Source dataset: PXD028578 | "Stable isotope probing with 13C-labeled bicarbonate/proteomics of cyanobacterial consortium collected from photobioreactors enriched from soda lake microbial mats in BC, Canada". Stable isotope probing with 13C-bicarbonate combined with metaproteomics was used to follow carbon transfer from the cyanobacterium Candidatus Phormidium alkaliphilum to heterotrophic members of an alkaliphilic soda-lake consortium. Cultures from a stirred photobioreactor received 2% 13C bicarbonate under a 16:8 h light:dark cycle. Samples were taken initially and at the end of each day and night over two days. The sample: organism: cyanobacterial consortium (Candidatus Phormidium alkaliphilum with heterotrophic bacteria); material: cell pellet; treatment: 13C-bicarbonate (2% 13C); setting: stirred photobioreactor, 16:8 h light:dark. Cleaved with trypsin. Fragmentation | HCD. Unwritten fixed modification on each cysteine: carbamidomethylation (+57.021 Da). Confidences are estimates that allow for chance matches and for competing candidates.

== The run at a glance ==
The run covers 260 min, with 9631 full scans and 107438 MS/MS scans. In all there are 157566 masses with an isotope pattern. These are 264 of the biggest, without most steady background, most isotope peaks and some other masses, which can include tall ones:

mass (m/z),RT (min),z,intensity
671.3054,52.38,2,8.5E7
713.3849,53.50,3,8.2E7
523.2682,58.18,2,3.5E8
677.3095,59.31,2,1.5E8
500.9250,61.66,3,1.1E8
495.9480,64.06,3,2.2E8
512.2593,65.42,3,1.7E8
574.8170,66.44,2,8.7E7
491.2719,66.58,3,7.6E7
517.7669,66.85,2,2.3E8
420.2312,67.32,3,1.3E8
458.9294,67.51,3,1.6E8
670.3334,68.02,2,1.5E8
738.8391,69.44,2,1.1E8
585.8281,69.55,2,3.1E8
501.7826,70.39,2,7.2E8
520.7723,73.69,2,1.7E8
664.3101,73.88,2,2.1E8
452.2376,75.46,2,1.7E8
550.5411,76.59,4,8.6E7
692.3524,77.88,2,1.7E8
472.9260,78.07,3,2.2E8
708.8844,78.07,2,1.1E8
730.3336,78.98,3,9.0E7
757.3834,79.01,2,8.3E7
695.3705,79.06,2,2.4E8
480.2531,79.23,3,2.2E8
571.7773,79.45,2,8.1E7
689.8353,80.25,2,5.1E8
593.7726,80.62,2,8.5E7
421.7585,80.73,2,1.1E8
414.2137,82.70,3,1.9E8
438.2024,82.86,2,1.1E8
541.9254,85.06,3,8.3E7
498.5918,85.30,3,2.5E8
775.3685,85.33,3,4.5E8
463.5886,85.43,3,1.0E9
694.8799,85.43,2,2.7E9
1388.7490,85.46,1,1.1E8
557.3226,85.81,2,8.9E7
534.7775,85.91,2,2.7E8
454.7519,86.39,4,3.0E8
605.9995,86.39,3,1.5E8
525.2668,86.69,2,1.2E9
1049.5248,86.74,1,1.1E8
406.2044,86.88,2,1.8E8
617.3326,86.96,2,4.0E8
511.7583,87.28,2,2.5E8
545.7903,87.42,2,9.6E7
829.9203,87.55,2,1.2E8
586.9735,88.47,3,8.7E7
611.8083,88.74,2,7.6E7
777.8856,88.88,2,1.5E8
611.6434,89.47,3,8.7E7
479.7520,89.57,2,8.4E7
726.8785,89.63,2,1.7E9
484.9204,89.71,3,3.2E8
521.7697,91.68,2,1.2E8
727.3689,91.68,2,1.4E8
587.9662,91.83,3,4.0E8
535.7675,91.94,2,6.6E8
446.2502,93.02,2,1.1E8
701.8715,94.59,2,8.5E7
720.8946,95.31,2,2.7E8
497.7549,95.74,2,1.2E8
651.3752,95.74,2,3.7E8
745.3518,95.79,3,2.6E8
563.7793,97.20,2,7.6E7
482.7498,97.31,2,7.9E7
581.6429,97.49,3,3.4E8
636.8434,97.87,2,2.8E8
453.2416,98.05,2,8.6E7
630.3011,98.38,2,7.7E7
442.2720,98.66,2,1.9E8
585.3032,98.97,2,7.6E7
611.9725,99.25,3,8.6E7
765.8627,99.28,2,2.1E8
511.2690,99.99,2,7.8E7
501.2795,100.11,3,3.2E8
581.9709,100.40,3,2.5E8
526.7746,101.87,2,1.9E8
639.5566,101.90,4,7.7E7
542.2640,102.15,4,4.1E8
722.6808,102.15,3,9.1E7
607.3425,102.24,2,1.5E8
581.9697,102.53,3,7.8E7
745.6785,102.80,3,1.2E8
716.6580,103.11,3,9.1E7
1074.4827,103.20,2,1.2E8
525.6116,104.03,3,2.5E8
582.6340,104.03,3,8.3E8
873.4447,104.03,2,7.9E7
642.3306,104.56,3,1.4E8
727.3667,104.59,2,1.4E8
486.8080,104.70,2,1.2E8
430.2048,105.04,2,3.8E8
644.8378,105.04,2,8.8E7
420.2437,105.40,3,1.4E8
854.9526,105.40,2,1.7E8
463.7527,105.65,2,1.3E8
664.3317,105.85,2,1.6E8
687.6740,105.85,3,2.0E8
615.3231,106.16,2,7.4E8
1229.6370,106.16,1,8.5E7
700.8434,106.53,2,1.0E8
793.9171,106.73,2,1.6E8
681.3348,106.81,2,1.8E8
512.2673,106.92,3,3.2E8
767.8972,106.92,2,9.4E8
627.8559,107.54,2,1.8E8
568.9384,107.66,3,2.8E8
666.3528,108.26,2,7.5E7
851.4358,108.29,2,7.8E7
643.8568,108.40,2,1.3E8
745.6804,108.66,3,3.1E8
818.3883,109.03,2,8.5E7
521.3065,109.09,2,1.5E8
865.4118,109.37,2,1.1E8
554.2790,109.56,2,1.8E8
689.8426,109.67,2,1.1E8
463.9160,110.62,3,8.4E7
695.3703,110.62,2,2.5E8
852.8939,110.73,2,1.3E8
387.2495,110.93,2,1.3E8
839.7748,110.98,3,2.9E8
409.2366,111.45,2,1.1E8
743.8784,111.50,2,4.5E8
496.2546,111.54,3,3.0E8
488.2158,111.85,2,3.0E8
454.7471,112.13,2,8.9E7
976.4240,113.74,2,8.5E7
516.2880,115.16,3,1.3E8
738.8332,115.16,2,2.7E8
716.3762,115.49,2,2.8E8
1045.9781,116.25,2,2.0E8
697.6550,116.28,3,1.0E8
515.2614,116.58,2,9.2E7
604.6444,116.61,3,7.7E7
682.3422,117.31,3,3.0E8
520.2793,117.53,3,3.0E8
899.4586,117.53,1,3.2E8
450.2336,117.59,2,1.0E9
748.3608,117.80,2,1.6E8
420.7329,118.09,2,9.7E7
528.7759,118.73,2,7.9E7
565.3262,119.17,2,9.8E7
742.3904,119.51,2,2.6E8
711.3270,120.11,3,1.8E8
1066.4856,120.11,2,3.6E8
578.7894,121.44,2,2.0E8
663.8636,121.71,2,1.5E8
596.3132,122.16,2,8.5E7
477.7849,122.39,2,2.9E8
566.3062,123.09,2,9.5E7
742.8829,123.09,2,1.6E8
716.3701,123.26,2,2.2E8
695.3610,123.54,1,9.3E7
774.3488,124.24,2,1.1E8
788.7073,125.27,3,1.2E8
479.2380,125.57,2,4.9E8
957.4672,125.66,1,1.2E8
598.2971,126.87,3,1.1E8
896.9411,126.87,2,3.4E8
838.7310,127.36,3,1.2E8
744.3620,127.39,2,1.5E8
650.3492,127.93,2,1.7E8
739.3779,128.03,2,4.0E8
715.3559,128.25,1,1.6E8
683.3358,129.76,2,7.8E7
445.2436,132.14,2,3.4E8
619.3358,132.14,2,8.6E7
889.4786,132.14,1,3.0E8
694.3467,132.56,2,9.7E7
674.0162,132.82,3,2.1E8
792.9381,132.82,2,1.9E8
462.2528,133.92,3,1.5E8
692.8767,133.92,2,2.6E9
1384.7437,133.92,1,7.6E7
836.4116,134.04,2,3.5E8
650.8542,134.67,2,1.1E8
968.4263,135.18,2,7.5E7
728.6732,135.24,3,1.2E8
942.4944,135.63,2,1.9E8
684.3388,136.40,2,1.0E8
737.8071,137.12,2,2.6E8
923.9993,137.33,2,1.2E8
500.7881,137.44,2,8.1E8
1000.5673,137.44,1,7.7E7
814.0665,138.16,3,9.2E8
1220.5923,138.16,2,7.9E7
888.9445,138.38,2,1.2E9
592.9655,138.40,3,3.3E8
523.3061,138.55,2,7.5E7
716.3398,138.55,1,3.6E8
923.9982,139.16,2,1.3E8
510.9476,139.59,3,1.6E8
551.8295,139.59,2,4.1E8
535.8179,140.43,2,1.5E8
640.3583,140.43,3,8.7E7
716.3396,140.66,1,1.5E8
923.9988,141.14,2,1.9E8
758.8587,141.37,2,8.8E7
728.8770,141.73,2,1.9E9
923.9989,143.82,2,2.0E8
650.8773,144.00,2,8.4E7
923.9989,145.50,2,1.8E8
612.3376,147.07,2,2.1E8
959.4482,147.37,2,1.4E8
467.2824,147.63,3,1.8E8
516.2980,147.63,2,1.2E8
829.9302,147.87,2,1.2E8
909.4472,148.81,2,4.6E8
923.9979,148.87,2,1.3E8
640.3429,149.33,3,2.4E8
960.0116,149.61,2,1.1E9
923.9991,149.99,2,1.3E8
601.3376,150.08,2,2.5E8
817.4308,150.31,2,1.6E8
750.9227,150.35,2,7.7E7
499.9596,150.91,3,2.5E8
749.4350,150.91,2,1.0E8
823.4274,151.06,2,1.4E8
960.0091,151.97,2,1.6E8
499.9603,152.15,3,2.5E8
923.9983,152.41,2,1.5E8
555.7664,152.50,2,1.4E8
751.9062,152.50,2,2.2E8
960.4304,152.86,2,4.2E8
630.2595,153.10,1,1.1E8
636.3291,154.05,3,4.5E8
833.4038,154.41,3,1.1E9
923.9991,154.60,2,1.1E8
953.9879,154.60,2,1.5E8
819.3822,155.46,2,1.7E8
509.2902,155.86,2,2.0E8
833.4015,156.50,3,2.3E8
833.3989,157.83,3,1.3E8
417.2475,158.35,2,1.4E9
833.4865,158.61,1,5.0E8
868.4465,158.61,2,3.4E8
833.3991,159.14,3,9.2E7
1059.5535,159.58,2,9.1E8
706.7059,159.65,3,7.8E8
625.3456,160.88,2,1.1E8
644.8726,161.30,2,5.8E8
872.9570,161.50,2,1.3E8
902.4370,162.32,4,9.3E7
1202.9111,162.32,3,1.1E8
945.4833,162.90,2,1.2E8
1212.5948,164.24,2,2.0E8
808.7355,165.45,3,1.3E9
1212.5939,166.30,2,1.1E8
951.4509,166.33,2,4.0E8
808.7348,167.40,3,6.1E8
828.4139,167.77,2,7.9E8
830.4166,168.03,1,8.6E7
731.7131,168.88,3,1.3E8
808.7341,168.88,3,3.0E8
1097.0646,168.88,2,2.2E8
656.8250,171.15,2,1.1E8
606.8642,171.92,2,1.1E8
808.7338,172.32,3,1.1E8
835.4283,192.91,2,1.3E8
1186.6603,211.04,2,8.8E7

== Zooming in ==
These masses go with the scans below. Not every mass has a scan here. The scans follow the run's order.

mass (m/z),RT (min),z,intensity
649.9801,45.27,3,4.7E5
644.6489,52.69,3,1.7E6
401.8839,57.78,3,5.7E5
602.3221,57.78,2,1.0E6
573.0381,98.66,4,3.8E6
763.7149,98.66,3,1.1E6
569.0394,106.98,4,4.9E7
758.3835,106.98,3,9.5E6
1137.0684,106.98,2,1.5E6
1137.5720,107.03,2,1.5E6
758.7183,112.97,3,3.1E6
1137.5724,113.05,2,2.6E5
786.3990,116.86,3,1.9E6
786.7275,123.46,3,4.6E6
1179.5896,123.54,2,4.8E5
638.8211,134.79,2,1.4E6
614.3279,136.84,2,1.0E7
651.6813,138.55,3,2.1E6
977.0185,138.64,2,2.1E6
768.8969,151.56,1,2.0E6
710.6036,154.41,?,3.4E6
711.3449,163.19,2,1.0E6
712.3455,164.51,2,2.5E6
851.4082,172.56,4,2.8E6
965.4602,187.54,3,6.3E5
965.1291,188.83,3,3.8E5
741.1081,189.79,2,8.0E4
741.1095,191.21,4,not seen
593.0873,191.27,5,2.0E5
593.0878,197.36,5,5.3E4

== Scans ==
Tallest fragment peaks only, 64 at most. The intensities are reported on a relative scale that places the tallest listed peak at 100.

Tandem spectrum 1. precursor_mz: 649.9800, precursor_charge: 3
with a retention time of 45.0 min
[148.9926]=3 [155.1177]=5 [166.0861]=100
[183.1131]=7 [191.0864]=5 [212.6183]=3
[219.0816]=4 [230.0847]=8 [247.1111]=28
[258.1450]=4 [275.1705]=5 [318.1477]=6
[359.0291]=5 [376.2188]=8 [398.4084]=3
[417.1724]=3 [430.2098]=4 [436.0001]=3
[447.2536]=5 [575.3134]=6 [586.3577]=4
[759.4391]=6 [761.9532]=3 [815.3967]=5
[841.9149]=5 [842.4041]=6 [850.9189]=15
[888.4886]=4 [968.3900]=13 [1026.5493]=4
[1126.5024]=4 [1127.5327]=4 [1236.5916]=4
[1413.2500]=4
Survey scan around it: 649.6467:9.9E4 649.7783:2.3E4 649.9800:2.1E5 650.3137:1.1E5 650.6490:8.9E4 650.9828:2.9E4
Labelled peaks:
m/z 183.11: b2-CH4SO
m/z 247.11: b2
m/z 258.15: y2-NH3
m/z 275.17: y2
m/z 318.15: b3
m/z 376.22: y3
m/z 447.25: y4
m/z 575.31: y5
m/z 759.44: y7
m/z 815.40: y16^2+
m/z 841.91: y17-H2O^2+
m/z 842.40: y17-NH3^2+
m/z 850.92: y17^2+
m/z 888.49: y8
Best match: VM[Oxidation]AGTGSNSTHEAIQATQK as its M+1 isotope (probable)

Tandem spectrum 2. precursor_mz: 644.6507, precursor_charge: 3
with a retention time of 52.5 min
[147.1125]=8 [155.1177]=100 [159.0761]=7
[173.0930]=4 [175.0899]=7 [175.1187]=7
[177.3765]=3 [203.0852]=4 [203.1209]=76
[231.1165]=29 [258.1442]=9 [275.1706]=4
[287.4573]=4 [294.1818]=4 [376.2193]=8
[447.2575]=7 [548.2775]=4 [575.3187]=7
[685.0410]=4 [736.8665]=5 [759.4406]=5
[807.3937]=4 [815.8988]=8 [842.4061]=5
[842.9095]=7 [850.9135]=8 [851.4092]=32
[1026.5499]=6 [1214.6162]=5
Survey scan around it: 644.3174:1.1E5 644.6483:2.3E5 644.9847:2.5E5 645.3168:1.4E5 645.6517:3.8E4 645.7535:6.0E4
Labelled peaks:
m/z 147.11: y1
m/z 159.08: internal GT
m/z 173.09: internal AT
m/z 175.09: internal MA-CO
m/z 203.09: internal MA
m/z 203.12: a2
m/z 231.12: b2
m/z 258.14: y2-NH3
m/z 275.17: y2
m/z 376.22: y3
m/z 447.26: y4
m/z 575.32: y5
m/z 759.44: y7
m/z 842.41: y17-NH3^2+
m/z 842.91: y17-NH3^2+ isotope
m/z 850.91: y17^2+
m/z 851.41: y17^2+ isotope
Best match: VMAGTGSNSTHEAIQATQK as its M+1 isotope (likely); alternatively VMAGTGSN[Deamidated]STHEAIQATQK (unlikely)

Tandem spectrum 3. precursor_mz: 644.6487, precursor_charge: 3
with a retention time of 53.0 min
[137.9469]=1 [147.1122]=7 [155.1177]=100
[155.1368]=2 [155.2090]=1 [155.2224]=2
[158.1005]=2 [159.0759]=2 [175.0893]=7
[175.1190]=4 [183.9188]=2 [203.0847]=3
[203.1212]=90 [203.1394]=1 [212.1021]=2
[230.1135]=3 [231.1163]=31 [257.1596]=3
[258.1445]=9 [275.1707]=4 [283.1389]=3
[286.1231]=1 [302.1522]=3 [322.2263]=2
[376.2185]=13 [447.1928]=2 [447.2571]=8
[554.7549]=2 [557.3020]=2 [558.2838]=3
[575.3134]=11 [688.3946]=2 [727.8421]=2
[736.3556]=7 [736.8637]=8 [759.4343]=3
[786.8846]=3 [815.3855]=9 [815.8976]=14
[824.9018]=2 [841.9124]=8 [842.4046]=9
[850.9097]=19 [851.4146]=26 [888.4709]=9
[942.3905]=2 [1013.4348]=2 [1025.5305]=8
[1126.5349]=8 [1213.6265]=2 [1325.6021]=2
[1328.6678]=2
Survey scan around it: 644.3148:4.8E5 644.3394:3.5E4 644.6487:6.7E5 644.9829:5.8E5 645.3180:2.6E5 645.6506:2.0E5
Labelled peaks:
m/z 147.11: y1
m/z 159.08: internal GT
m/z 175.09: internal MA-CO
m/z 203.08: internal MA
m/z 203.12: a2
m/z 212.10: internal TQ-H2O
m/z 230.11: internal TQ
m/z 231.12: b2
m/z 257.16: y2-H2O
m/z 258.14: y2-NH3
m/z 275.17: y2
m/z 302.15: b3
m/z 376.22: y3
m/z 447.26: y4
m/z 557.30: y5-H2O
m/z 558.28: y5-NH3
m/z 575.31: y5
m/z 688.39: y6
m/z 727.84: y14-NH3^2+
m/z 736.36: y14^2+
m/z 736.86: y14^2+ isotope
m/z 759.43: y7
m/z 786.88: y15^2+
m/z 815.39: y16^2+
m/z 841.91: y17-H2O^2+
m/z 842.40: y17-NH3^2+
m/z 850.91: y17^2+
m/z 851.41: y17^2+ isotope
m/z 888.47: y8
m/z 1025.53: y9
m/z 1213.63: y11
Best match: VMAGTGSNSTHEAIQATQK as its M+1 isotope (confident)

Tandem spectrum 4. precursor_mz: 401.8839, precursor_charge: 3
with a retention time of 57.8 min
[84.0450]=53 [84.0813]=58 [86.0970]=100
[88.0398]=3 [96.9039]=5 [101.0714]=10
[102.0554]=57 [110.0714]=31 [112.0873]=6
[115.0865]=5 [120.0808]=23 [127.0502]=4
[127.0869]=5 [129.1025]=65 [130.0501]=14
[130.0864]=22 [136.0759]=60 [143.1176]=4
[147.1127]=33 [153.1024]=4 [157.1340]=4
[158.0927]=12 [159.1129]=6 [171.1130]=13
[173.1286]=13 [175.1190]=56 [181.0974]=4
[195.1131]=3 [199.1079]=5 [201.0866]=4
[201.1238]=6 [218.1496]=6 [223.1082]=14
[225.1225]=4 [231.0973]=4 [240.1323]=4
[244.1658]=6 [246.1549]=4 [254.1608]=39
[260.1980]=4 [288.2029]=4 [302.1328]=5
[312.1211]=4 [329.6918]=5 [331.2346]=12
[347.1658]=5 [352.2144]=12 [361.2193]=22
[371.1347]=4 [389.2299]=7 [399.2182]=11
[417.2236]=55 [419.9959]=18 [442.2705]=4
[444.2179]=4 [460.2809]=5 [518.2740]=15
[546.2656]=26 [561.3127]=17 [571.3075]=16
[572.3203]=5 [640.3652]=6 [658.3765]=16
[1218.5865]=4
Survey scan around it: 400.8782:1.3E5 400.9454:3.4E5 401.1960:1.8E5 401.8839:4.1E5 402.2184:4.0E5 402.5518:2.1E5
Labelled peaks:
m/z 84.05: imm(E-H2O)
m/z 84.08: imm(K-NH3)
m/z 86.10: imm(L/I)
m/z 102.06: imm(E)
m/z 112.09: imm(R-NH3)
m/z 129.10: y1-H2O
m/z 130.09: y1-NH3
m/z 136.08: imm(Y)
m/z 147.11: y1
m/z 254.16: b2
m/z 260.20: y2
m/z 302.13: internal TEA
m/z 329.69: y6^2+
m/z 331.23: y3
m/z 389.23: a3
m/z 399.22: b3-H2O
m/z 417.22: b3
m/z 442.27: y4-H2O
m/z 460.28: y4
m/z 518.27: a4
m/z 546.27: b4
m/z 640.37: y6-H2O
m/z 658.38: y6
Best match: RPYEPTEALK (confident)

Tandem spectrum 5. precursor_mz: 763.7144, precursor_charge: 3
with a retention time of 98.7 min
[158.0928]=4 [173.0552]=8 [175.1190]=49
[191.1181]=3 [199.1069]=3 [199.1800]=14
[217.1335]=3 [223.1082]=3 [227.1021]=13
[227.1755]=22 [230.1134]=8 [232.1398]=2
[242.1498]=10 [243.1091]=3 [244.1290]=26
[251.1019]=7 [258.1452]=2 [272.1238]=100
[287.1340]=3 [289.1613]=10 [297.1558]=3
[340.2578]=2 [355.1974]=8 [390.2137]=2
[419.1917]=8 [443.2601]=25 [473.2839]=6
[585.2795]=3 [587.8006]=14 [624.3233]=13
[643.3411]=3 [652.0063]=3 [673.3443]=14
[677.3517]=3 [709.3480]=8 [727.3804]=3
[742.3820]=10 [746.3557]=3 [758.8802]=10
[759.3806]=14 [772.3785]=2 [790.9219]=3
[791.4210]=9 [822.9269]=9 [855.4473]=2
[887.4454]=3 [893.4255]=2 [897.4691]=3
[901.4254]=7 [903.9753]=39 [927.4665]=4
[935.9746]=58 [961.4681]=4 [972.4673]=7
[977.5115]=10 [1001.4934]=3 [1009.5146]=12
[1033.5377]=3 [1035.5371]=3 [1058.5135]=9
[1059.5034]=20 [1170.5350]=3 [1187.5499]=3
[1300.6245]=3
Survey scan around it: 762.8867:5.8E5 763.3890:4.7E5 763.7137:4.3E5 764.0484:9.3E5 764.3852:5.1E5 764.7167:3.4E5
Labelled peaks:
m/z 158.09: y1-NH3
m/z 173.06: b2
m/z 175.12: y1
m/z 199.11: internal PE-CO
m/z 227.10: internal PE
m/z 244.13: a3
m/z 258.15: internal EK
m/z 272.12: b3
m/z 355.20: internal PEK
m/z 419.19: b4
m/z 587.80: y10^2+
m/z 673.34: y17^3+
m/z 709.35: y12^2+
m/z 742.38: precursor-CH4SO^3+
m/z 758.88: y13^2+
m/z 759.38: y13^2+ isotope
m/z 822.93: y14^2+
m/z 855.45: y15-CH4SO^2+
m/z 887.45: y15^2+
m/z 893.43: b16^2+
m/z 903.98: y16-CH4SO^2+
m/z 927.47: y16-NH3^2+
m/z 935.97: y16^2+
m/z 961.47: y8
m/z 977.51: y17-CH4SO^2+
m/z 1009.51: y17^2+
Best match: DGVFPEKVNEGRPM[Oxidation]VNTIDR (confident)

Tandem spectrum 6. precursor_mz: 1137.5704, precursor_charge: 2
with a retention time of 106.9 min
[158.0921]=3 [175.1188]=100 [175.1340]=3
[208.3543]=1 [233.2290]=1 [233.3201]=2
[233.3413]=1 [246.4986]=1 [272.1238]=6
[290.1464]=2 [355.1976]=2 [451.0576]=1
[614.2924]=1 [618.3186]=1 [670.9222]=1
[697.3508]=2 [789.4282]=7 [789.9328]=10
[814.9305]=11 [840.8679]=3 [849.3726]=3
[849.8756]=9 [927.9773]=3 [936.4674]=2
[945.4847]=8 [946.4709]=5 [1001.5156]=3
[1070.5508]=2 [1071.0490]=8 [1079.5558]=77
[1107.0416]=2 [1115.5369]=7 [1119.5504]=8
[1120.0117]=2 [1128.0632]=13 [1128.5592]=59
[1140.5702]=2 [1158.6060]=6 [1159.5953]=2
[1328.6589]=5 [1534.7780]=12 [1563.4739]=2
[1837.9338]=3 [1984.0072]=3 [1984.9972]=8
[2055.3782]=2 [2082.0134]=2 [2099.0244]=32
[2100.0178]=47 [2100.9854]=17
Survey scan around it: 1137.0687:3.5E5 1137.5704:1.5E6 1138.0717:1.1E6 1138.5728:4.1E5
Labelled peaks:
m/z 158.09: y1-NH3
m/z 175.12: y1
m/z 272.12: b3
m/z 290.15: y2
m/z 355.20: internal PEK
m/z 618.32: y5
m/z 697.35: internal PEKVNE
m/z 814.93: y14^2+
m/z 927.98: y16^2+
m/z 945.48: y8
m/z 1001.52: y17^2+
m/z 1070.55: y19-H2O^2+
m/z 1071.05: y19-NH3^2+
m/z 1079.56: y19^2+
m/z 1115.54: b10
m/z 1128.06: precursor-H2O^2+
m/z 1128.56: precursor-NH3^2+
m/z 1158.61: y10
m/z 1328.66: b12
m/z 1837.93: y16-NH3
m/z 1984.01: b18
m/z 1985.00: y17-NH3
m/z 2082.01: b19-NH3
m/z 2099.02: b19
m/z 2100.02: b19 isotope
Best match: DGVFPEKVNEGRPMVNTIDR as its M+1 isotope (probable)

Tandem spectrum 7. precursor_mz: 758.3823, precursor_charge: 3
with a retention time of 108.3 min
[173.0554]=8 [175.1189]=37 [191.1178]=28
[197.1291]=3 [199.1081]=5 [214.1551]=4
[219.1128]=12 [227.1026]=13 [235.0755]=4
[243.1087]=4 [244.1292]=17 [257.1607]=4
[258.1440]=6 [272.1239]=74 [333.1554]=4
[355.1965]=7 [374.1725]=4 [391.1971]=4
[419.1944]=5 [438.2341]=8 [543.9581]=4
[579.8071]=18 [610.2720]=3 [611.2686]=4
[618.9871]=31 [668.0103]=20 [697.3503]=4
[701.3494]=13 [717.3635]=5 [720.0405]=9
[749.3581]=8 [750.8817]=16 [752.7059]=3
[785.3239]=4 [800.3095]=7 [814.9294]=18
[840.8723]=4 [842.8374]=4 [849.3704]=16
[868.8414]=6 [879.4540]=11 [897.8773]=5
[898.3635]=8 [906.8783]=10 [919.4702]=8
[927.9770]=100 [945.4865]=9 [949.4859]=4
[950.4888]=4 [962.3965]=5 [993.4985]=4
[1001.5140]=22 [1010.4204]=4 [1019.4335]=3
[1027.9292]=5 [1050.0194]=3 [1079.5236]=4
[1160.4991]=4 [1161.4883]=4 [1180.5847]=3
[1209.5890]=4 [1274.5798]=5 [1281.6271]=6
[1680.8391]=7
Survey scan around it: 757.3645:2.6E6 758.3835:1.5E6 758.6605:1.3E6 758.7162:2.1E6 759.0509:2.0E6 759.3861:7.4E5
Compared with scan 5, the neutral mass is about 16.00 Da lighter. Shared peaks include scan 5's b2, b3, b4 and y1. Moved by the same mass, divided by the ion's charge: that scan's y8 to 945.49, y10^2+ to 579.81, y12^2+ to 701.35, y13^2+ to 750.88, y14^2+ to 814.93.
Labelled peaks:
m/z 173.06: b2
m/z 175.12: y1
m/z 199.11: internal PE-CO
m/z 227.10: internal PE
m/z 244.13: a3
m/z 258.14: internal EK
m/z 272.12: b3
m/z 355.20: internal PEK
m/z 374.17: internal FPE
m/z 391.20: a4
m/z 419.19: b4
m/z 579.81: y10^2+
m/z 668.01: y17^3+
m/z 697.35: internal PEKVNE
m/z 701.35: y12^2+
m/z 720.04: y19^3+
m/z 750.88: y13^2+
m/z 752.71: precursor-NH3^3+
m/z 814.93: y14^2+
m/z 879.45: y15^2+
m/z 919.47: y16-NH3^2+
m/z 927.98: y16^2+
m/z 945.49: y8
m/z 1001.51: y17^2+
m/z 1050.02: b19^2+
Best match: DGVFPEKVNEGRPMVNTIDR (confident)

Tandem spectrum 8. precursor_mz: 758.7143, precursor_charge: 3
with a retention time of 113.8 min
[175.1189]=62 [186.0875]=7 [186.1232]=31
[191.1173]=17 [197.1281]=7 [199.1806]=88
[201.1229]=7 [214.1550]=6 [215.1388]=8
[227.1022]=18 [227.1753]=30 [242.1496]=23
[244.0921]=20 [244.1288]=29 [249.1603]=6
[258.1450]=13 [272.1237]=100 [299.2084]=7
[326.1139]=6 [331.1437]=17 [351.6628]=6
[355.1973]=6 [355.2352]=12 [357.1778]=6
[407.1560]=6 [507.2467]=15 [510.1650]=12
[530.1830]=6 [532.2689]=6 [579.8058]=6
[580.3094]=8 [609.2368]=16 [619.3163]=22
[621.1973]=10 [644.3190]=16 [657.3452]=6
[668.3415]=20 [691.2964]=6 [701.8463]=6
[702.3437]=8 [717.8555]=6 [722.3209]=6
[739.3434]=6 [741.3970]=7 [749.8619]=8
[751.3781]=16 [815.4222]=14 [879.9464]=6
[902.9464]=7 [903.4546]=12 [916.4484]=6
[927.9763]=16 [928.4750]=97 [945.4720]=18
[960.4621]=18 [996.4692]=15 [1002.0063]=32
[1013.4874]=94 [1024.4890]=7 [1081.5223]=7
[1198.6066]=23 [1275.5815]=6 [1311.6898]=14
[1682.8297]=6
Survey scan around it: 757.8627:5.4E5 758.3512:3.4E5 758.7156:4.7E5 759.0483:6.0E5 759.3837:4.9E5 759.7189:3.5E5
Relative to scan 7, this peptide measures about 1.00 Da heavier. Shared peaks include that scan's b3, y1, y8 and y10^2+. Moved by the same mass, divided by the ion's charge: that scan's y12^2+ to 701.85, y13^2+ to 751.38, y14^2+ to 815.42, y15^2+ to 879.95, y16^2+ to 928.48.
Labelled peaks:
m/z 175.12: y1
m/z 244.13: a3
m/z 272.12: b3
m/z 355.20: internal PEK
m/z 579.81: y10^2+
m/z 580.31: y10^2+ isotope
m/z 644.32: y11^2+
m/z 668.34: y17^3+
m/z 701.85: y12^2+
m/z 702.34: y12^2+ isotope
m/z 751.38: y13^2+
m/z 815.42: y14^2+
m/z 879.95: y15^2+
m/z 928.48: y16^2+
m/z 945.47: y8
m/z 1002.01: y17^2+
Best match: DGVFPEKVN[Deamidated]EGRPMVNTIDR (confident)

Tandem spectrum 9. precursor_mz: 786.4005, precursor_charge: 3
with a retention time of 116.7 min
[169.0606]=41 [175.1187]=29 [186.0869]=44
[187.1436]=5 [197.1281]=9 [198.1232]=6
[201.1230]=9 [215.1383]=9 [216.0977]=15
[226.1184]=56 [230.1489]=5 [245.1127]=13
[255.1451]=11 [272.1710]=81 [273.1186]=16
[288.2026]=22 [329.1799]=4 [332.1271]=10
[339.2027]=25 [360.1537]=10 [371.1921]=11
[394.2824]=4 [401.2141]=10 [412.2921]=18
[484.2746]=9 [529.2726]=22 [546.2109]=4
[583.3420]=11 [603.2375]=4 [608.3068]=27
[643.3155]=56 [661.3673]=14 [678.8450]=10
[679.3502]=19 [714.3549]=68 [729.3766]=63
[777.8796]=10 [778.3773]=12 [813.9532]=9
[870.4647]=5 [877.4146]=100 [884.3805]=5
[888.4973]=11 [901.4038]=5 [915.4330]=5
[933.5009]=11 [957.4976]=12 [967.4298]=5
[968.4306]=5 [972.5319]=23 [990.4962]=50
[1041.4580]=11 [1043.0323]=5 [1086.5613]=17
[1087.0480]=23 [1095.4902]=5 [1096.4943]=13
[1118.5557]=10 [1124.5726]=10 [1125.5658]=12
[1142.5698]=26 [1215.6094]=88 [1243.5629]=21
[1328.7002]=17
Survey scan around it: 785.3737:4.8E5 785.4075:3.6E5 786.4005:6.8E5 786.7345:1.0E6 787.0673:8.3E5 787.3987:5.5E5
Labelled peaks:
m/z 169.06: b2-NH3
m/z 175.12: y1
m/z 186.09: b2
m/z 198.12: internal PQ-CO
m/z 216.10: internal QS
m/z 226.12: internal PQ
m/z 255.15: y2-NH3
m/z 272.17: y2
m/z 273.12: b3
m/z 339.20: internal LPQ
m/z 360.15: b4
m/z 401.21: y3
m/z 412.29: internal GLKL
m/z 529.27: y5
m/z 603.24: b6
m/z 608.31: y11^2+
m/z 643.32: y6
m/z 714.35: y7
m/z 813.95: y15^2+
m/z 877.41: y8
m/z 884.38: b9-NH3
m/z 901.40: b9
m/z 933.50: y17-NH3^2+
m/z 990.50: y9
m/z 1043.03: y19^2+
m/z 1086.56: y20^2+
m/z 1118.56: y10
m/z 1124.57: b11-H2O
m/z 1125.57: b11-NH3
m/z 1142.57: b11
m/z 1215.61: y11
m/z 1328.70: y12
Best match: GQSSDQQGLKLPQIYANGAEPR (confident)

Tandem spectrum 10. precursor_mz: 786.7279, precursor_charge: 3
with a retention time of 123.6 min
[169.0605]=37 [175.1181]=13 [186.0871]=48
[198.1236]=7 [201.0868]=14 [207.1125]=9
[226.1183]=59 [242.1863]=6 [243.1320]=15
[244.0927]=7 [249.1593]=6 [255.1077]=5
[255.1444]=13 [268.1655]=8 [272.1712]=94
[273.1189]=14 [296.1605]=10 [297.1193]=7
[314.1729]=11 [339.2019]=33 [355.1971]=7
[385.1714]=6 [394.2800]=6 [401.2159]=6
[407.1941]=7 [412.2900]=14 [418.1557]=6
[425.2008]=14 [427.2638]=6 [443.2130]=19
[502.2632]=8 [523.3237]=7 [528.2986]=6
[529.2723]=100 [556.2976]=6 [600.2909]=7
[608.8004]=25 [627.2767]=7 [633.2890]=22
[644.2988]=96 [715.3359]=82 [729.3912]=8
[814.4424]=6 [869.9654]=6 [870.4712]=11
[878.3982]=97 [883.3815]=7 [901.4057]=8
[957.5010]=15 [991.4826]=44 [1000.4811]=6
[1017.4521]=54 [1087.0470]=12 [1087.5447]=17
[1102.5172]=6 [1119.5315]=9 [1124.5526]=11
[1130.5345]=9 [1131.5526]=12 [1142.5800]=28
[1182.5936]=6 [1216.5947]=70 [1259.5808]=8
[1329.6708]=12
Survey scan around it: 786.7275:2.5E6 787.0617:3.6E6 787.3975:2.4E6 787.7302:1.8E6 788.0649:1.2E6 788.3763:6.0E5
Compared with scan 9, the neutral mass is about 0.98 Da heavier. The peaks in common include scan 9's b2, b3, b9, b11, y1, y2, y3 and y5. Shifted by that mass: that scan's y6 to 644.30, y7 to 715.34, y8 to 878.40, y9 to 991.48, y10 to 1119.53.
Labelled peaks:
m/z 169.06: b2-NH3
m/z 175.12: y1
m/z 186.09: b2
m/z 198.12: internal PQ-CO
m/z 201.09: internal AE
m/z 226.12: internal PQ
m/z 242.19: internal LK
m/z 244.09: internal DQ
m/z 255.11: b3-H2O
m/z 255.14: y2-NH3
m/z 272.17: y2
m/z 273.12: b3
m/z 339.20: internal LPQ
m/z 401.22: y3
m/z 412.29: internal GLKL
m/z 418.16: internal QSSD
m/z 427.26: internal QGLK
m/z 502.26: internal PQIY
m/z 529.27: y5
m/z 600.29: y11-NH3^2+
m/z 608.80: y11^2+
m/z 627.28: y6-NH3
m/z 644.30: y6
m/z 715.34: y7
m/z 729.39: y13^2+
m/z 814.44: y15^2+
m/z 869.97: y16-NH3^2+
m/z 870.47: y16-NH3^2+ isotope
m/z 878.40: y8
m/z 883.38: b9-H2O
m/z 901.41: b9
m/z 991.48: y9
m/z 1087.05: y20^2+
m/z 1087.54: y20^2+ isotope
m/z 1102.52: y10-NH3
m/z 1119.53: y10
m/z 1142.58: b11
m/z 1216.59: y11
m/z 1329.67: y12
Best match: GQSSDQQGLKLPQIYAN[Deamidated]GAEPR (confident)

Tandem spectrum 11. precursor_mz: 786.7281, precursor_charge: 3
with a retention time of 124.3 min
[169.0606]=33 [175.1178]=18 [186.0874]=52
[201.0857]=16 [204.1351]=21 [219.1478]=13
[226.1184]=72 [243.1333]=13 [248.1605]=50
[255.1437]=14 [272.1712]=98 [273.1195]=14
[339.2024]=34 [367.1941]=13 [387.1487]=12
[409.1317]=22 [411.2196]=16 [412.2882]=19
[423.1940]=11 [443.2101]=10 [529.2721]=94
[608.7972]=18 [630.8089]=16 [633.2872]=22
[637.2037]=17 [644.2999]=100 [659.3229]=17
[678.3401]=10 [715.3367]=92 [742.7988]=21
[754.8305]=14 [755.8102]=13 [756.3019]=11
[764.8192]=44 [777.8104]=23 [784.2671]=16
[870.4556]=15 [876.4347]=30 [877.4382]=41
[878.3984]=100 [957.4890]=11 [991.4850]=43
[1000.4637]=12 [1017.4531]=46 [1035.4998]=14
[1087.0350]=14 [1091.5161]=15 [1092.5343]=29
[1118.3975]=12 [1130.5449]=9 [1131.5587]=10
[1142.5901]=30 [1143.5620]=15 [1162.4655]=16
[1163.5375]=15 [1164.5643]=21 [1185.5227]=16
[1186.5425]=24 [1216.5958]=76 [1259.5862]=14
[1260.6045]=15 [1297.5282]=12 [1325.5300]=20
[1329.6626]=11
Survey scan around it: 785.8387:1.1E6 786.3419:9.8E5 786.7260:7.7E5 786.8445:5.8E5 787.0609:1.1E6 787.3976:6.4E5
The same precursor as scan 10. The peaks in common include scan 10's y2, y5, y6, y7, y8, y9, y11 and y11^2+.
Labelled peaks:
m/z 169.06: b2-NH3
m/z 175.12: y1
m/z 186.09: b2
m/z 201.09: internal AE
m/z 226.12: internal PQ
m/z 255.14: y2-NH3
m/z 272.17: y2
m/z 273.12: b3
m/z 339.20: internal LPQ
m/z 412.29: internal GLKL
m/z 529.27: y5
m/z 608.80: y11^2+
m/z 644.30: y6
m/z 715.34: y7
m/z 878.40: y8
m/z 991.49: y9
m/z 1035.50: b20-NH3^2+
m/z 1092.53: b21^2+
m/z 1142.59: b11
m/z 1216.60: y11
Best match: GQSSDQQGLKLPQIYAN[Deamidated]GAEPR (confident)

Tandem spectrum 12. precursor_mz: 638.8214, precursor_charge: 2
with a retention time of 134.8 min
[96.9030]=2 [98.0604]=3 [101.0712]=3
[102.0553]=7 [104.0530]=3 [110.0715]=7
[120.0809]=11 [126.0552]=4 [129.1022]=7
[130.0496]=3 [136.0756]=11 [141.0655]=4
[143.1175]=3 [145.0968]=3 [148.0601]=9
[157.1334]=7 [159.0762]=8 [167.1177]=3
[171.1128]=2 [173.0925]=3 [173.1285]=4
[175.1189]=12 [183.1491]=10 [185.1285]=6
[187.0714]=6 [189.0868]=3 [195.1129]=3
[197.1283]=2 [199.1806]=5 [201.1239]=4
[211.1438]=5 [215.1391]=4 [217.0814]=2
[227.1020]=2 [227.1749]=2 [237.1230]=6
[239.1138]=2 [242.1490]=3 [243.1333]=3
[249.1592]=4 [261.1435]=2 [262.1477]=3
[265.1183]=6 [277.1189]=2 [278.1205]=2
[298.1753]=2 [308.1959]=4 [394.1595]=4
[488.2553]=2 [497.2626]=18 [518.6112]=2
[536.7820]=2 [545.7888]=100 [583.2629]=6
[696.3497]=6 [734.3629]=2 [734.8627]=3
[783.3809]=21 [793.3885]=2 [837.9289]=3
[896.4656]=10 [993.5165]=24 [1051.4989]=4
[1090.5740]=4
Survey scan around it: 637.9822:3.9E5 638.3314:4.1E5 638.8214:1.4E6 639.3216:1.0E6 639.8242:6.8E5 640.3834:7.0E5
Labelled peaks:
m/z 102.06: imm(E)
m/z 120.08: imm(F)
m/z 159.08: a2
m/z 167.12: internal PP-CO
m/z 173.13: internal LS-CO
m/z 175.12: y1
m/z 183.15: internal PL-CO
m/z 187.07: b2
m/z 195.11: internal PP
m/z 197.13: internal LT-H2O
m/z 201.12: internal LS
m/z 211.14: internal PL
m/z 215.14: internal LT
m/z 227.10: internal EP
m/z 298.18: internal PLS
m/z 308.20: internal PPL
m/z 488.26: y8-H2O^2+
m/z 497.26: y8^2+
m/z 536.78: y9-H2O^2+
m/z 545.79: y9^2+
m/z 583.26: y4
m/z 696.35: y5
m/z 783.38: y6
m/z 896.47: y7
m/z 993.52: y8
m/z 1090.57: y9
Best match: GEPPLSLTCFR (confident)

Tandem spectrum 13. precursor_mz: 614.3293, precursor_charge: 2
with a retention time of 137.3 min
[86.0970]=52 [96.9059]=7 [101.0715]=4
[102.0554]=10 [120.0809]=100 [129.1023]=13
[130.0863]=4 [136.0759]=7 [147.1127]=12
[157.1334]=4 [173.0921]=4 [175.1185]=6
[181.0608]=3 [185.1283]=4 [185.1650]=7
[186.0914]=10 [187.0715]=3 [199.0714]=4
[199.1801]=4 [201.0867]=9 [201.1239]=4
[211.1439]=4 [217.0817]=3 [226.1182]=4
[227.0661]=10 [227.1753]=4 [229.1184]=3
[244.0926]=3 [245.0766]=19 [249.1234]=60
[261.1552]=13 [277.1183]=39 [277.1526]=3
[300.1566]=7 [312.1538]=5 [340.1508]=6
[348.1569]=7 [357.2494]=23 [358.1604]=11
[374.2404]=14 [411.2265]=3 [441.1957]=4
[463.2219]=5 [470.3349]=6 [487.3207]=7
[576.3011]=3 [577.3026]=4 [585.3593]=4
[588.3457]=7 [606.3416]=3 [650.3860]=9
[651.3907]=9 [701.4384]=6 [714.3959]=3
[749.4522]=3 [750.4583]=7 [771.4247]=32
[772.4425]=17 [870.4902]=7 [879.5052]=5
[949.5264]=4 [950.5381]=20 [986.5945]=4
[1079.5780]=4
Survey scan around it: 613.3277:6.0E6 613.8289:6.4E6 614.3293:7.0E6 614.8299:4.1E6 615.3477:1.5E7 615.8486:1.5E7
Labelled peaks:
m/z 86.10: imm(L/I)
m/z 102.06: a1
m/z 129.10: y1-H2O
m/z 130.09: y1-NH3
m/z 147.11: y1
m/z 217.08: a2
m/z 227.07: b2-H2O
m/z 245.08: b2
m/z 340.15: b3-H2O
m/z 357.25: y3
m/z 358.16: b3
m/z 470.33: y4
m/z 585.36: y5
m/z 714.40: y6
m/z 771.42: y7
m/z 870.49: y8
Best match: EDLVGEDLPLK (confident)
Likely also present: FEAEVYILNK/2 at m/z 613.33, with y2 261.16, b2 277.12, b3 348.16, y3 374.24, y4 487.32, y5 650.39, y6 749.45

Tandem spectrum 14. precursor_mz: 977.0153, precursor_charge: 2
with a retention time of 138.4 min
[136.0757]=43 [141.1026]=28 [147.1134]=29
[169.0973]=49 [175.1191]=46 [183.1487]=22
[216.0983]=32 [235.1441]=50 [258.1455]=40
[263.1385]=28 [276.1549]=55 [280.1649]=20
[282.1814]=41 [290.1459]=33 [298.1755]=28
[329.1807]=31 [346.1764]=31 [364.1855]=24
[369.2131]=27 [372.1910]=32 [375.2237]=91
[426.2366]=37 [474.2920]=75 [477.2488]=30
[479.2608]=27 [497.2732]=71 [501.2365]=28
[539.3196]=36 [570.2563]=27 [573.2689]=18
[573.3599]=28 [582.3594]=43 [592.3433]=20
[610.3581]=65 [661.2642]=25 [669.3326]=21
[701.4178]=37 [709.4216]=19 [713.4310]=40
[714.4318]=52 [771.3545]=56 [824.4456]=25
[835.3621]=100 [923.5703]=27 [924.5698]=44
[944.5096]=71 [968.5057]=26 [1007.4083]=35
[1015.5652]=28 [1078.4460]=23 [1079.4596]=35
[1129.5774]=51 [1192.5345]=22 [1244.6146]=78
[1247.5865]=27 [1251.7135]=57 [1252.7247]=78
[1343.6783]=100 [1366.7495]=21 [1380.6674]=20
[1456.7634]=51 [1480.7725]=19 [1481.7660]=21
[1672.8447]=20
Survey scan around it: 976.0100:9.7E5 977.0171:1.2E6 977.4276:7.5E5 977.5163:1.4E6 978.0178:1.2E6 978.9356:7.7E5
Labelled peaks:
m/z 141.10: a2
m/z 147.11: y1
m/z 169.10: b2
m/z 216.10: internal SQ
m/z 258.15: y2-H2O
m/z 276.15: y2
m/z 280.16: internal PLS-H2O
m/z 282.18: b3
m/z 298.18: internal PLS
m/z 329.18: internal LSQ
m/z 369.21: b4
m/z 375.22: y3
m/z 426.24: internal PLSQ
m/z 474.29: y4
m/z 479.26: b5-H2O
m/z 497.27: b5
m/z 539.32: internal PLSQI
m/z 573.36: y5
m/z 582.36: a6
m/z 592.34: b6-H2O
m/z 610.36: b6
m/z 701.42: y7
m/z 709.42: b7
m/z 824.45: b8
m/z 944.51: y10
m/z 968.51: precursor-NH3^2+
m/z 1129.58: y12
m/z 1244.61: y13
m/z 1343.68: y14
m/z 1380.67: b15
m/z 1456.76: y15
Best match: APLSQIVDNAGGEGAVVVEK (confident)

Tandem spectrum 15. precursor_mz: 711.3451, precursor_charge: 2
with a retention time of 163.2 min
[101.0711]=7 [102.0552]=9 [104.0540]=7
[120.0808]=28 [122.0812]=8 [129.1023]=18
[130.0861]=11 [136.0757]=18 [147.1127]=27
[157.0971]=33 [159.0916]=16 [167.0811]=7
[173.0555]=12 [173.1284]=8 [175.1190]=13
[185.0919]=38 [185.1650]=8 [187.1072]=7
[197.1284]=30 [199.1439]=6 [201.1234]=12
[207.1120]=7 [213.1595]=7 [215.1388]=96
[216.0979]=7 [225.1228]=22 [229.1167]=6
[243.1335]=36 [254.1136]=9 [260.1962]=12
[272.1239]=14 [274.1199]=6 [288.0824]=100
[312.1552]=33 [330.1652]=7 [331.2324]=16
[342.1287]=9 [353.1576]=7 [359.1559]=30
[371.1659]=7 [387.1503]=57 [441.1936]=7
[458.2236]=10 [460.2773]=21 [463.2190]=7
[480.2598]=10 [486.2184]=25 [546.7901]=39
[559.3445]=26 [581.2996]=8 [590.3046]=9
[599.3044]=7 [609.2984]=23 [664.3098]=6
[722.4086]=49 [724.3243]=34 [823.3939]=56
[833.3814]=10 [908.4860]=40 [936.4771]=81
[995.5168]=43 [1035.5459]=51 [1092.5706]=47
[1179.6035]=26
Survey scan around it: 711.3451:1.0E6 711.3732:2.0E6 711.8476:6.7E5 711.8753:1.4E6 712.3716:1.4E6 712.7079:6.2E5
Labelled peaks:
m/z 102.06: imm(E)
m/z 120.08: imm(F)
m/z 173.06: b2
m/z 175.12: y1
m/z 272.12: internal GDV
m/z 288.08: b3
m/z 359.16: a4
m/z 387.15: b4
m/z 458.22: a5
m/z 480.26: y4
m/z 486.22: b5
m/z 599.30: b6
m/z 609.30: y5
m/z 724.32: y6
m/z 823.39: y7
m/z 936.48: y8
m/z 1035.55: y9
Best match: DGDVVIVDEFTGR (probable)

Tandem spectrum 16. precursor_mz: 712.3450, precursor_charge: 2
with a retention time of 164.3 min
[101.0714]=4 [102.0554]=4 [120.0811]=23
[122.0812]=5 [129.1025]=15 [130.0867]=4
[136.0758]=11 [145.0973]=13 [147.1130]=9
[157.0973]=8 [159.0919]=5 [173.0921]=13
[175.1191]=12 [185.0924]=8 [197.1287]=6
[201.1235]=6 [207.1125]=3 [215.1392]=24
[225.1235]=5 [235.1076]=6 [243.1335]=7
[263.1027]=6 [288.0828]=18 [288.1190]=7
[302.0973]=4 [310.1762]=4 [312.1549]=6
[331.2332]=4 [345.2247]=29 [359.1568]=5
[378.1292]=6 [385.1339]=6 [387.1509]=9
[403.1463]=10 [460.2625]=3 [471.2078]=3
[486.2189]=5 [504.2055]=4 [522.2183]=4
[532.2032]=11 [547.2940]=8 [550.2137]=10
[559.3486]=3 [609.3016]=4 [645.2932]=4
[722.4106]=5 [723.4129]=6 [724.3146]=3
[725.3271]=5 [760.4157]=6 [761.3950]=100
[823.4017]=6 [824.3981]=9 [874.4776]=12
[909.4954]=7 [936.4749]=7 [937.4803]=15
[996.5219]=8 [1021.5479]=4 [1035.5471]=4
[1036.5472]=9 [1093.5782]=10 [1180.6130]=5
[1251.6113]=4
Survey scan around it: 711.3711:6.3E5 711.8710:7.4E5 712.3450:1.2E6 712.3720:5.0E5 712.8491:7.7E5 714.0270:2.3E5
Labelled peaks:
m/z 102.06: imm(E)
m/z 120.08: imm(F)
m/z 175.12: y1
m/z 288.08: b3
m/z 359.16: a4
m/z 387.15: b4
m/z 486.22: b5
m/z 609.30: y5
m/z 823.40: y7
m/z 824.40: y7 isotope
m/z 936.47: y8
m/z 937.48: y8 isotope
m/z 1035.55: y9
m/z 1036.55: y9 isotope
Best match: DGDVVIVDEFTGR as its M+2 isotope (likely)

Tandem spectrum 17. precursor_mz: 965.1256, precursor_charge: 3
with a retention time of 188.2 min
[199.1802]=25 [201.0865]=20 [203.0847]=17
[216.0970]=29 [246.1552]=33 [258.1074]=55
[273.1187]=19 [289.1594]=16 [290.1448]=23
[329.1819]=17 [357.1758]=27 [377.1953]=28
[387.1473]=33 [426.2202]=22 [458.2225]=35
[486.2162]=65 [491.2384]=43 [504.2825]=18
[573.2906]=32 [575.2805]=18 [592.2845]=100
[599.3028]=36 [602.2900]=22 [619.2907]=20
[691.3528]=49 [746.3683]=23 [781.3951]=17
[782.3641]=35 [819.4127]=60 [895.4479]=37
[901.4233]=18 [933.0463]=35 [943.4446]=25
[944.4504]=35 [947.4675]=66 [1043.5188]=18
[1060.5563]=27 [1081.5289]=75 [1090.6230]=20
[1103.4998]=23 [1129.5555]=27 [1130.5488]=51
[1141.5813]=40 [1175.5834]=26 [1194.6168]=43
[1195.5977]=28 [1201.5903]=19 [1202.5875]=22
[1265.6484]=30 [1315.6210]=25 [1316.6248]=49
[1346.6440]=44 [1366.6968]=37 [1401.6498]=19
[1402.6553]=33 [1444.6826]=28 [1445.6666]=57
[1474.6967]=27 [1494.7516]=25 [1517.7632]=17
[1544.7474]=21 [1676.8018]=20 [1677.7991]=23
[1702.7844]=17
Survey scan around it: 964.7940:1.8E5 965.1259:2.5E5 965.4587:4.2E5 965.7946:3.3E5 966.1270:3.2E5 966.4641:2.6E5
Labelled peaks:
m/z 246.16: y2
m/z 329.18: internal QVT
m/z 357.18: internal DLQ
m/z 377.20: y3
m/z 387.15: b4
m/z 458.22: a5
m/z 486.22: b5
m/z 491.24: y4
m/z 592.28: y5
m/z 599.30: b6
m/z 691.35: y6
m/z 746.37: b7
m/z 819.41: y7
m/z 944.45: y18-NH3^2+
m/z 947.47: y8
m/z 1043.52: y9-NH3
m/z 1060.56: y9
m/z 1175.58: y10
m/z 1346.64: y12
m/z 1401.65: b14-H2O
m/z 1402.66: y27-H2O^2+
m/z 1474.70: y14
m/z 1676.80: y16
m/z 1677.80: y16 isotope
Best match: AAEDVIFGDAEVTTGAGNDLQQVTNMAR (confident)

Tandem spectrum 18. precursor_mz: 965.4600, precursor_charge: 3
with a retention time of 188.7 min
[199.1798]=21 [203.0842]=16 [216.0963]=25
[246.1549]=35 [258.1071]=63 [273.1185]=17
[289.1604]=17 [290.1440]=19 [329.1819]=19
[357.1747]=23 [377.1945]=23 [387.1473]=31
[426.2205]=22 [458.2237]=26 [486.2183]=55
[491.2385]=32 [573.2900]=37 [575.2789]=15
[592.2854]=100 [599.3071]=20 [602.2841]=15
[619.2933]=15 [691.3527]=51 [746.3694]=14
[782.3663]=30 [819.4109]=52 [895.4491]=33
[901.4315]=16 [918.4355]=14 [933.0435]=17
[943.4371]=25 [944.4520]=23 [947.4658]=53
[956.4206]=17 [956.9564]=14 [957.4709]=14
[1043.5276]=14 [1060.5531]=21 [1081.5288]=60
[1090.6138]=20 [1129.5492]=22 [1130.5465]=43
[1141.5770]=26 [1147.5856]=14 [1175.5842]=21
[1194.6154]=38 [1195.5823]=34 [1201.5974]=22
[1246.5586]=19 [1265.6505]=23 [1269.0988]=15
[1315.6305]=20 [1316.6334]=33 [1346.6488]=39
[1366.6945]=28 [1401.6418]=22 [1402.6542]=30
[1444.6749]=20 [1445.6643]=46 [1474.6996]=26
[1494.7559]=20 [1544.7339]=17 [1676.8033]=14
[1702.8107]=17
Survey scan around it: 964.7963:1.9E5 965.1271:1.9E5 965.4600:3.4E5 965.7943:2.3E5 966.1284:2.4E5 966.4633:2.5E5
Labelled peaks:
m/z 203.08: internal MA
m/z 216.10: internal TN
m/z 246.15: y2
m/z 329.18: internal QVT
m/z 357.17: internal DLQ
m/z 377.19: y3
m/z 387.15: b4
m/z 458.22: a5
m/z 486.22: b5
m/z 491.24: y4
m/z 592.29: y5
m/z 599.31: b6
m/z 691.35: y6
m/z 746.37: b7
m/z 819.41: y7
m/z 944.45: y18-NH3^2+
m/z 947.47: y8
m/z 1043.53: y9-NH3
m/z 1060.55: y9
m/z 1175.58: y10
m/z 1346.65: y12
m/z 1401.64: b14-H2O
m/z 1402.65: y27-H2O^2+
m/z 1474.70: y14
m/z 1676.80: y16
Best match: AAEDVIFGDAEVTTGAGNDLQQVTNMAR as its M+1 isotope (confident)

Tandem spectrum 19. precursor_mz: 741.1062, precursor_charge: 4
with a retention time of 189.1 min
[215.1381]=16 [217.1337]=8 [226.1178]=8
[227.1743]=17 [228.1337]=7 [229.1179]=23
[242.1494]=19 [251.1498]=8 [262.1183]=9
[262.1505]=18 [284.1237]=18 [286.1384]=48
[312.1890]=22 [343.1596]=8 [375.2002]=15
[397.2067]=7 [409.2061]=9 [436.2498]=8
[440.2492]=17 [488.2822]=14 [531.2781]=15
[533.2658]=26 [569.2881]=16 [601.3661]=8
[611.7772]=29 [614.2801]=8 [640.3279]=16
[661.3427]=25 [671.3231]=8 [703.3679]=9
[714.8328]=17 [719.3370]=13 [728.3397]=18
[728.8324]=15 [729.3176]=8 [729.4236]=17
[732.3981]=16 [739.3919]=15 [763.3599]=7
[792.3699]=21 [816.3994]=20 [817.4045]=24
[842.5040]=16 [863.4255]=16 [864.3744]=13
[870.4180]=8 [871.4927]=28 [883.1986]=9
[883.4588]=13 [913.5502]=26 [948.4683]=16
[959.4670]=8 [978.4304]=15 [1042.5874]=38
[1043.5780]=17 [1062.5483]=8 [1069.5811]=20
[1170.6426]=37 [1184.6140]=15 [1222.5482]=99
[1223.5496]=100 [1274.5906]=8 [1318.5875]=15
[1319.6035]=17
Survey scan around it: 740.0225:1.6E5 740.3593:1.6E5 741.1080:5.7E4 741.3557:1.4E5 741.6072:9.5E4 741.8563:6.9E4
Labelled peaks:
m/z 286.14: b3
m/z 343.16: internal DIN
m/z 611.78: y10^2+
m/z 661.34: y5
m/z 728.34: y12-NH3^2+
m/z 978.43: y8
m/z 1222.55: y10
m/z 1223.55: y10 isotope
Best match: GLDINDVTHVFNYHIPFDSDSYVHR as its M+1 isotope (possible); alternatively GLDIN[Deamidated]DVTHVFNYHIPFDSDSYVHR (unlikely)

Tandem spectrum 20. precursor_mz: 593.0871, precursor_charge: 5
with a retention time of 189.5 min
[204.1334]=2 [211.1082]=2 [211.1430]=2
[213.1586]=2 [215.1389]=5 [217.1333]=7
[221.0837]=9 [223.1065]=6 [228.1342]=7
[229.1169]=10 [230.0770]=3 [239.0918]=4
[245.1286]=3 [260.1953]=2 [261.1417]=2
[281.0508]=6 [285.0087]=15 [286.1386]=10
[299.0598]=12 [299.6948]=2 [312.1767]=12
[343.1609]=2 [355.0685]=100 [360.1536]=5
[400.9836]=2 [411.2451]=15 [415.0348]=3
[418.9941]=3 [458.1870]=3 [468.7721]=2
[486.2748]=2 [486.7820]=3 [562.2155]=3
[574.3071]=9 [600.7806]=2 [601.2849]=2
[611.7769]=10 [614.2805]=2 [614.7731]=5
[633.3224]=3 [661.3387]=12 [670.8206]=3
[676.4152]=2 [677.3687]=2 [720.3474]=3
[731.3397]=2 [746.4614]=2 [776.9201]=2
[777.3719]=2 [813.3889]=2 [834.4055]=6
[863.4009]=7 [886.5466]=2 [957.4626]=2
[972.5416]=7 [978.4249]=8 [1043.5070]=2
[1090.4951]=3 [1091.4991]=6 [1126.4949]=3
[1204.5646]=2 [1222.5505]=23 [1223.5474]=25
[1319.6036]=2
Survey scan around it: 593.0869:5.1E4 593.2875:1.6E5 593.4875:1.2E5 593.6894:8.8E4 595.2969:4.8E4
Labelled peaks:
m/z 286.14: b3
m/z 312.18: y2
m/z 343.16: internal DIN
m/z 360.15: internal PFD
m/z 411.25: y3
m/z 458.19: internal DIND
m/z 562.22: internal PFDSD
m/z 574.31: y4
m/z 611.78: y10^2+
m/z 661.34: y5
m/z 813.39: b14^2+
m/z 863.40: y7
m/z 978.42: y8
m/z 1222.55: y10
m/z 1223.55: y10 isotope
Best match: GLDINDVTHVFNYHIPFDSDSYVHR as its M+1 isotope (probable)

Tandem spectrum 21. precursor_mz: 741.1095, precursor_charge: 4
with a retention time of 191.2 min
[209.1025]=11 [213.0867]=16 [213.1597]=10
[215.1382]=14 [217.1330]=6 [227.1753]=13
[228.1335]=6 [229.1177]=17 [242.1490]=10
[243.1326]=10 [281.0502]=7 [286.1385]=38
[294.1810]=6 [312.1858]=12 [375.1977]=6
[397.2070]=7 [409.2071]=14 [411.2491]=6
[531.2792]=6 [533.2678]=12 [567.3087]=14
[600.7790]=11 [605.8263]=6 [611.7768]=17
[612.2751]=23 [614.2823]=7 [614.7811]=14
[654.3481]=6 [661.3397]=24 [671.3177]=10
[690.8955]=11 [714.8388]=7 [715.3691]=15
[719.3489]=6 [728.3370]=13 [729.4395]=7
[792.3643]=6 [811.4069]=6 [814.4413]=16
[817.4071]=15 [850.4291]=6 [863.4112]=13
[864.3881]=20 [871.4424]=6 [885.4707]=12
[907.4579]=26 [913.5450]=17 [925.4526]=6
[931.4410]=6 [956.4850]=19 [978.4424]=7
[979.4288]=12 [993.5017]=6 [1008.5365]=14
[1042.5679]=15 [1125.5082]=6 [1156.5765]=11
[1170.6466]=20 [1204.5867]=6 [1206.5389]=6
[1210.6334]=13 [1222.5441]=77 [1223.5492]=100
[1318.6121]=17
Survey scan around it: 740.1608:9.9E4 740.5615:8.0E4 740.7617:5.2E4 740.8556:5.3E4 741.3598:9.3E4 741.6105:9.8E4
Labelled peaks:
m/z 286.14: b3
m/z 411.25: y3
m/z 611.78: y10^2+
m/z 612.28: y10^2+ isotope
m/z 661.34: y5
m/z 728.34: y12-NH3^2+
m/z 863.41: y7
m/z 978.44: y8
m/z 1125.51: y9
m/z 1222.54: y10
m/z 1223.55: y10 isotope
m/z 1318.61: y11-NH3
Best match: GLDINDVTHVFNYHIPFDSDSYVHR as its M+1 isotope (likely); alternatively GLDIN[Deamidated]DVTHVFNYHIPFDSDSYVHR (unlikely)

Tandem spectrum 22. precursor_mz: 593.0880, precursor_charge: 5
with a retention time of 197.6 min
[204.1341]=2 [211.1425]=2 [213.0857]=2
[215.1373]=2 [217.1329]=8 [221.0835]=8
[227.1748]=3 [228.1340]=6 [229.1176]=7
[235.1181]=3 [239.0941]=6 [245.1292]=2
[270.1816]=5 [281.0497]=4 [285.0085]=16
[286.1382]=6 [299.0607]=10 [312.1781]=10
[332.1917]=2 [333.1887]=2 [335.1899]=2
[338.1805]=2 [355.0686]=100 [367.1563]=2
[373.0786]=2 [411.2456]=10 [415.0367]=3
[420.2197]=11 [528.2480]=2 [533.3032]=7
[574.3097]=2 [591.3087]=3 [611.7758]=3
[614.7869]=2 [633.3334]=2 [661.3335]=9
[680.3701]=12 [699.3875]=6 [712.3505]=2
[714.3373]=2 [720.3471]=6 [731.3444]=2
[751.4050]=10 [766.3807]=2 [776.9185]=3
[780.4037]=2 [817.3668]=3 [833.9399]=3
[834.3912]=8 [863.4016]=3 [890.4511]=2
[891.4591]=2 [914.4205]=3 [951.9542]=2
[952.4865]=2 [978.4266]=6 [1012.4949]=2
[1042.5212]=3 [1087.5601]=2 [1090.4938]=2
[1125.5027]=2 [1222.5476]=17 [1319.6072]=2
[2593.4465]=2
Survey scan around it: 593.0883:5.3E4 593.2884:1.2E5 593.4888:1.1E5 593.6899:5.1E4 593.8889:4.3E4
Labelled peaks:
m/z 286.14: b3
m/z 312.18: y2
m/z 411.25: y3
m/z 574.31: y4
m/z 611.78: y10^2+
m/z 661.33: y5
m/z 863.40: y7
m/z 978.43: y8
m/z 1125.50: y9
m/z 1222.55: y10
Best match: GLDINDVTHVFNYHIPFDSDSYVHR as its M+1 isotope (probable)

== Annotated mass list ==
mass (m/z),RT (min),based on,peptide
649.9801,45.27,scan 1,VM[Oxidation]AGTGSNSTHEAIQATQK as its M+1 isotope
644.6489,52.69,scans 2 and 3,VMAGTGSNSTHEAIQATQK as its M+1 isotope
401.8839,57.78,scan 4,RPYEPTEALK
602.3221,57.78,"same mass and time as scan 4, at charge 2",RPYEPTEALK
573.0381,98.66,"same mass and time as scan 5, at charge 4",DGVFPEKVNEGRPM[Oxidation]VNTIDR
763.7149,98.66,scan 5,DGVFPEKVNEGRPM[Oxidation]VNTIDR
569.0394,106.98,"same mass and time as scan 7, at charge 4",DGVFPEKVNEGRPMVNTIDR
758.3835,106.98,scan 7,DGVFPEKVNEGRPMVNTIDR
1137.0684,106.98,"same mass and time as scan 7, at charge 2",DGVFPEKVNEGRPMVNTIDR
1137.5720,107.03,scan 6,DGVFPEKVNEGRPMVNTIDR as its M+1 isotope
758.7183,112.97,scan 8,DGVFPEKVN[Deamidated]EGRPMVNTIDR
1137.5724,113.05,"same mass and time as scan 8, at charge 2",DGVFPEKVN[Deamidated]EGRPMVNTIDR
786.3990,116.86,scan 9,GQSSDQQGLKLPQIYANGAEPR
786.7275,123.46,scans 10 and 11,GQSSDQQGLKLPQIYAN[Deamidated]GAEPR
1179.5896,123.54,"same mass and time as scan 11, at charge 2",GQSSDQQGLKLPQIYAN[Deamidated]GAEPR
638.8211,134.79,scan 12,GEPPLSLTCFR
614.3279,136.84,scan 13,EDLVGEDLPLK
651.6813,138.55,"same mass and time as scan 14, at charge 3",APLSQIVDNAGGEGAVVVEK
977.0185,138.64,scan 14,APLSQIVDNAGGEGAVVVEK
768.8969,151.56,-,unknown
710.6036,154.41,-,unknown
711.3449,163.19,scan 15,DGDVVIVDEFTGR
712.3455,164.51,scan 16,DGDVVIVDEFTGR as its M+2 isotope (uncertain)
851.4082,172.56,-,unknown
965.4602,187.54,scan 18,AAEDVIFGDAEVTTGAGNDLQQVTNMAR as its M+1 isotope
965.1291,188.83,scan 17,AAEDVIFGDAEVTTGAGNDLQQVTNMAR
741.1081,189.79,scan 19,GLDINDVTHVFNYHIPFDSDSYVHR as its M+1 isotope (only a guess)
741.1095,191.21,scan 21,GLDINDVTHVFNYHIPFDSDSYVHR as its M+1 isotope (uncertain)
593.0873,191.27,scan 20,GLDINDVTHVFNYHIPFDSDSYVHR as its M+1 isotope
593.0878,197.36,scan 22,GLDINDVTHVFNYHIPFDSDSYVHR as its M+1 isotope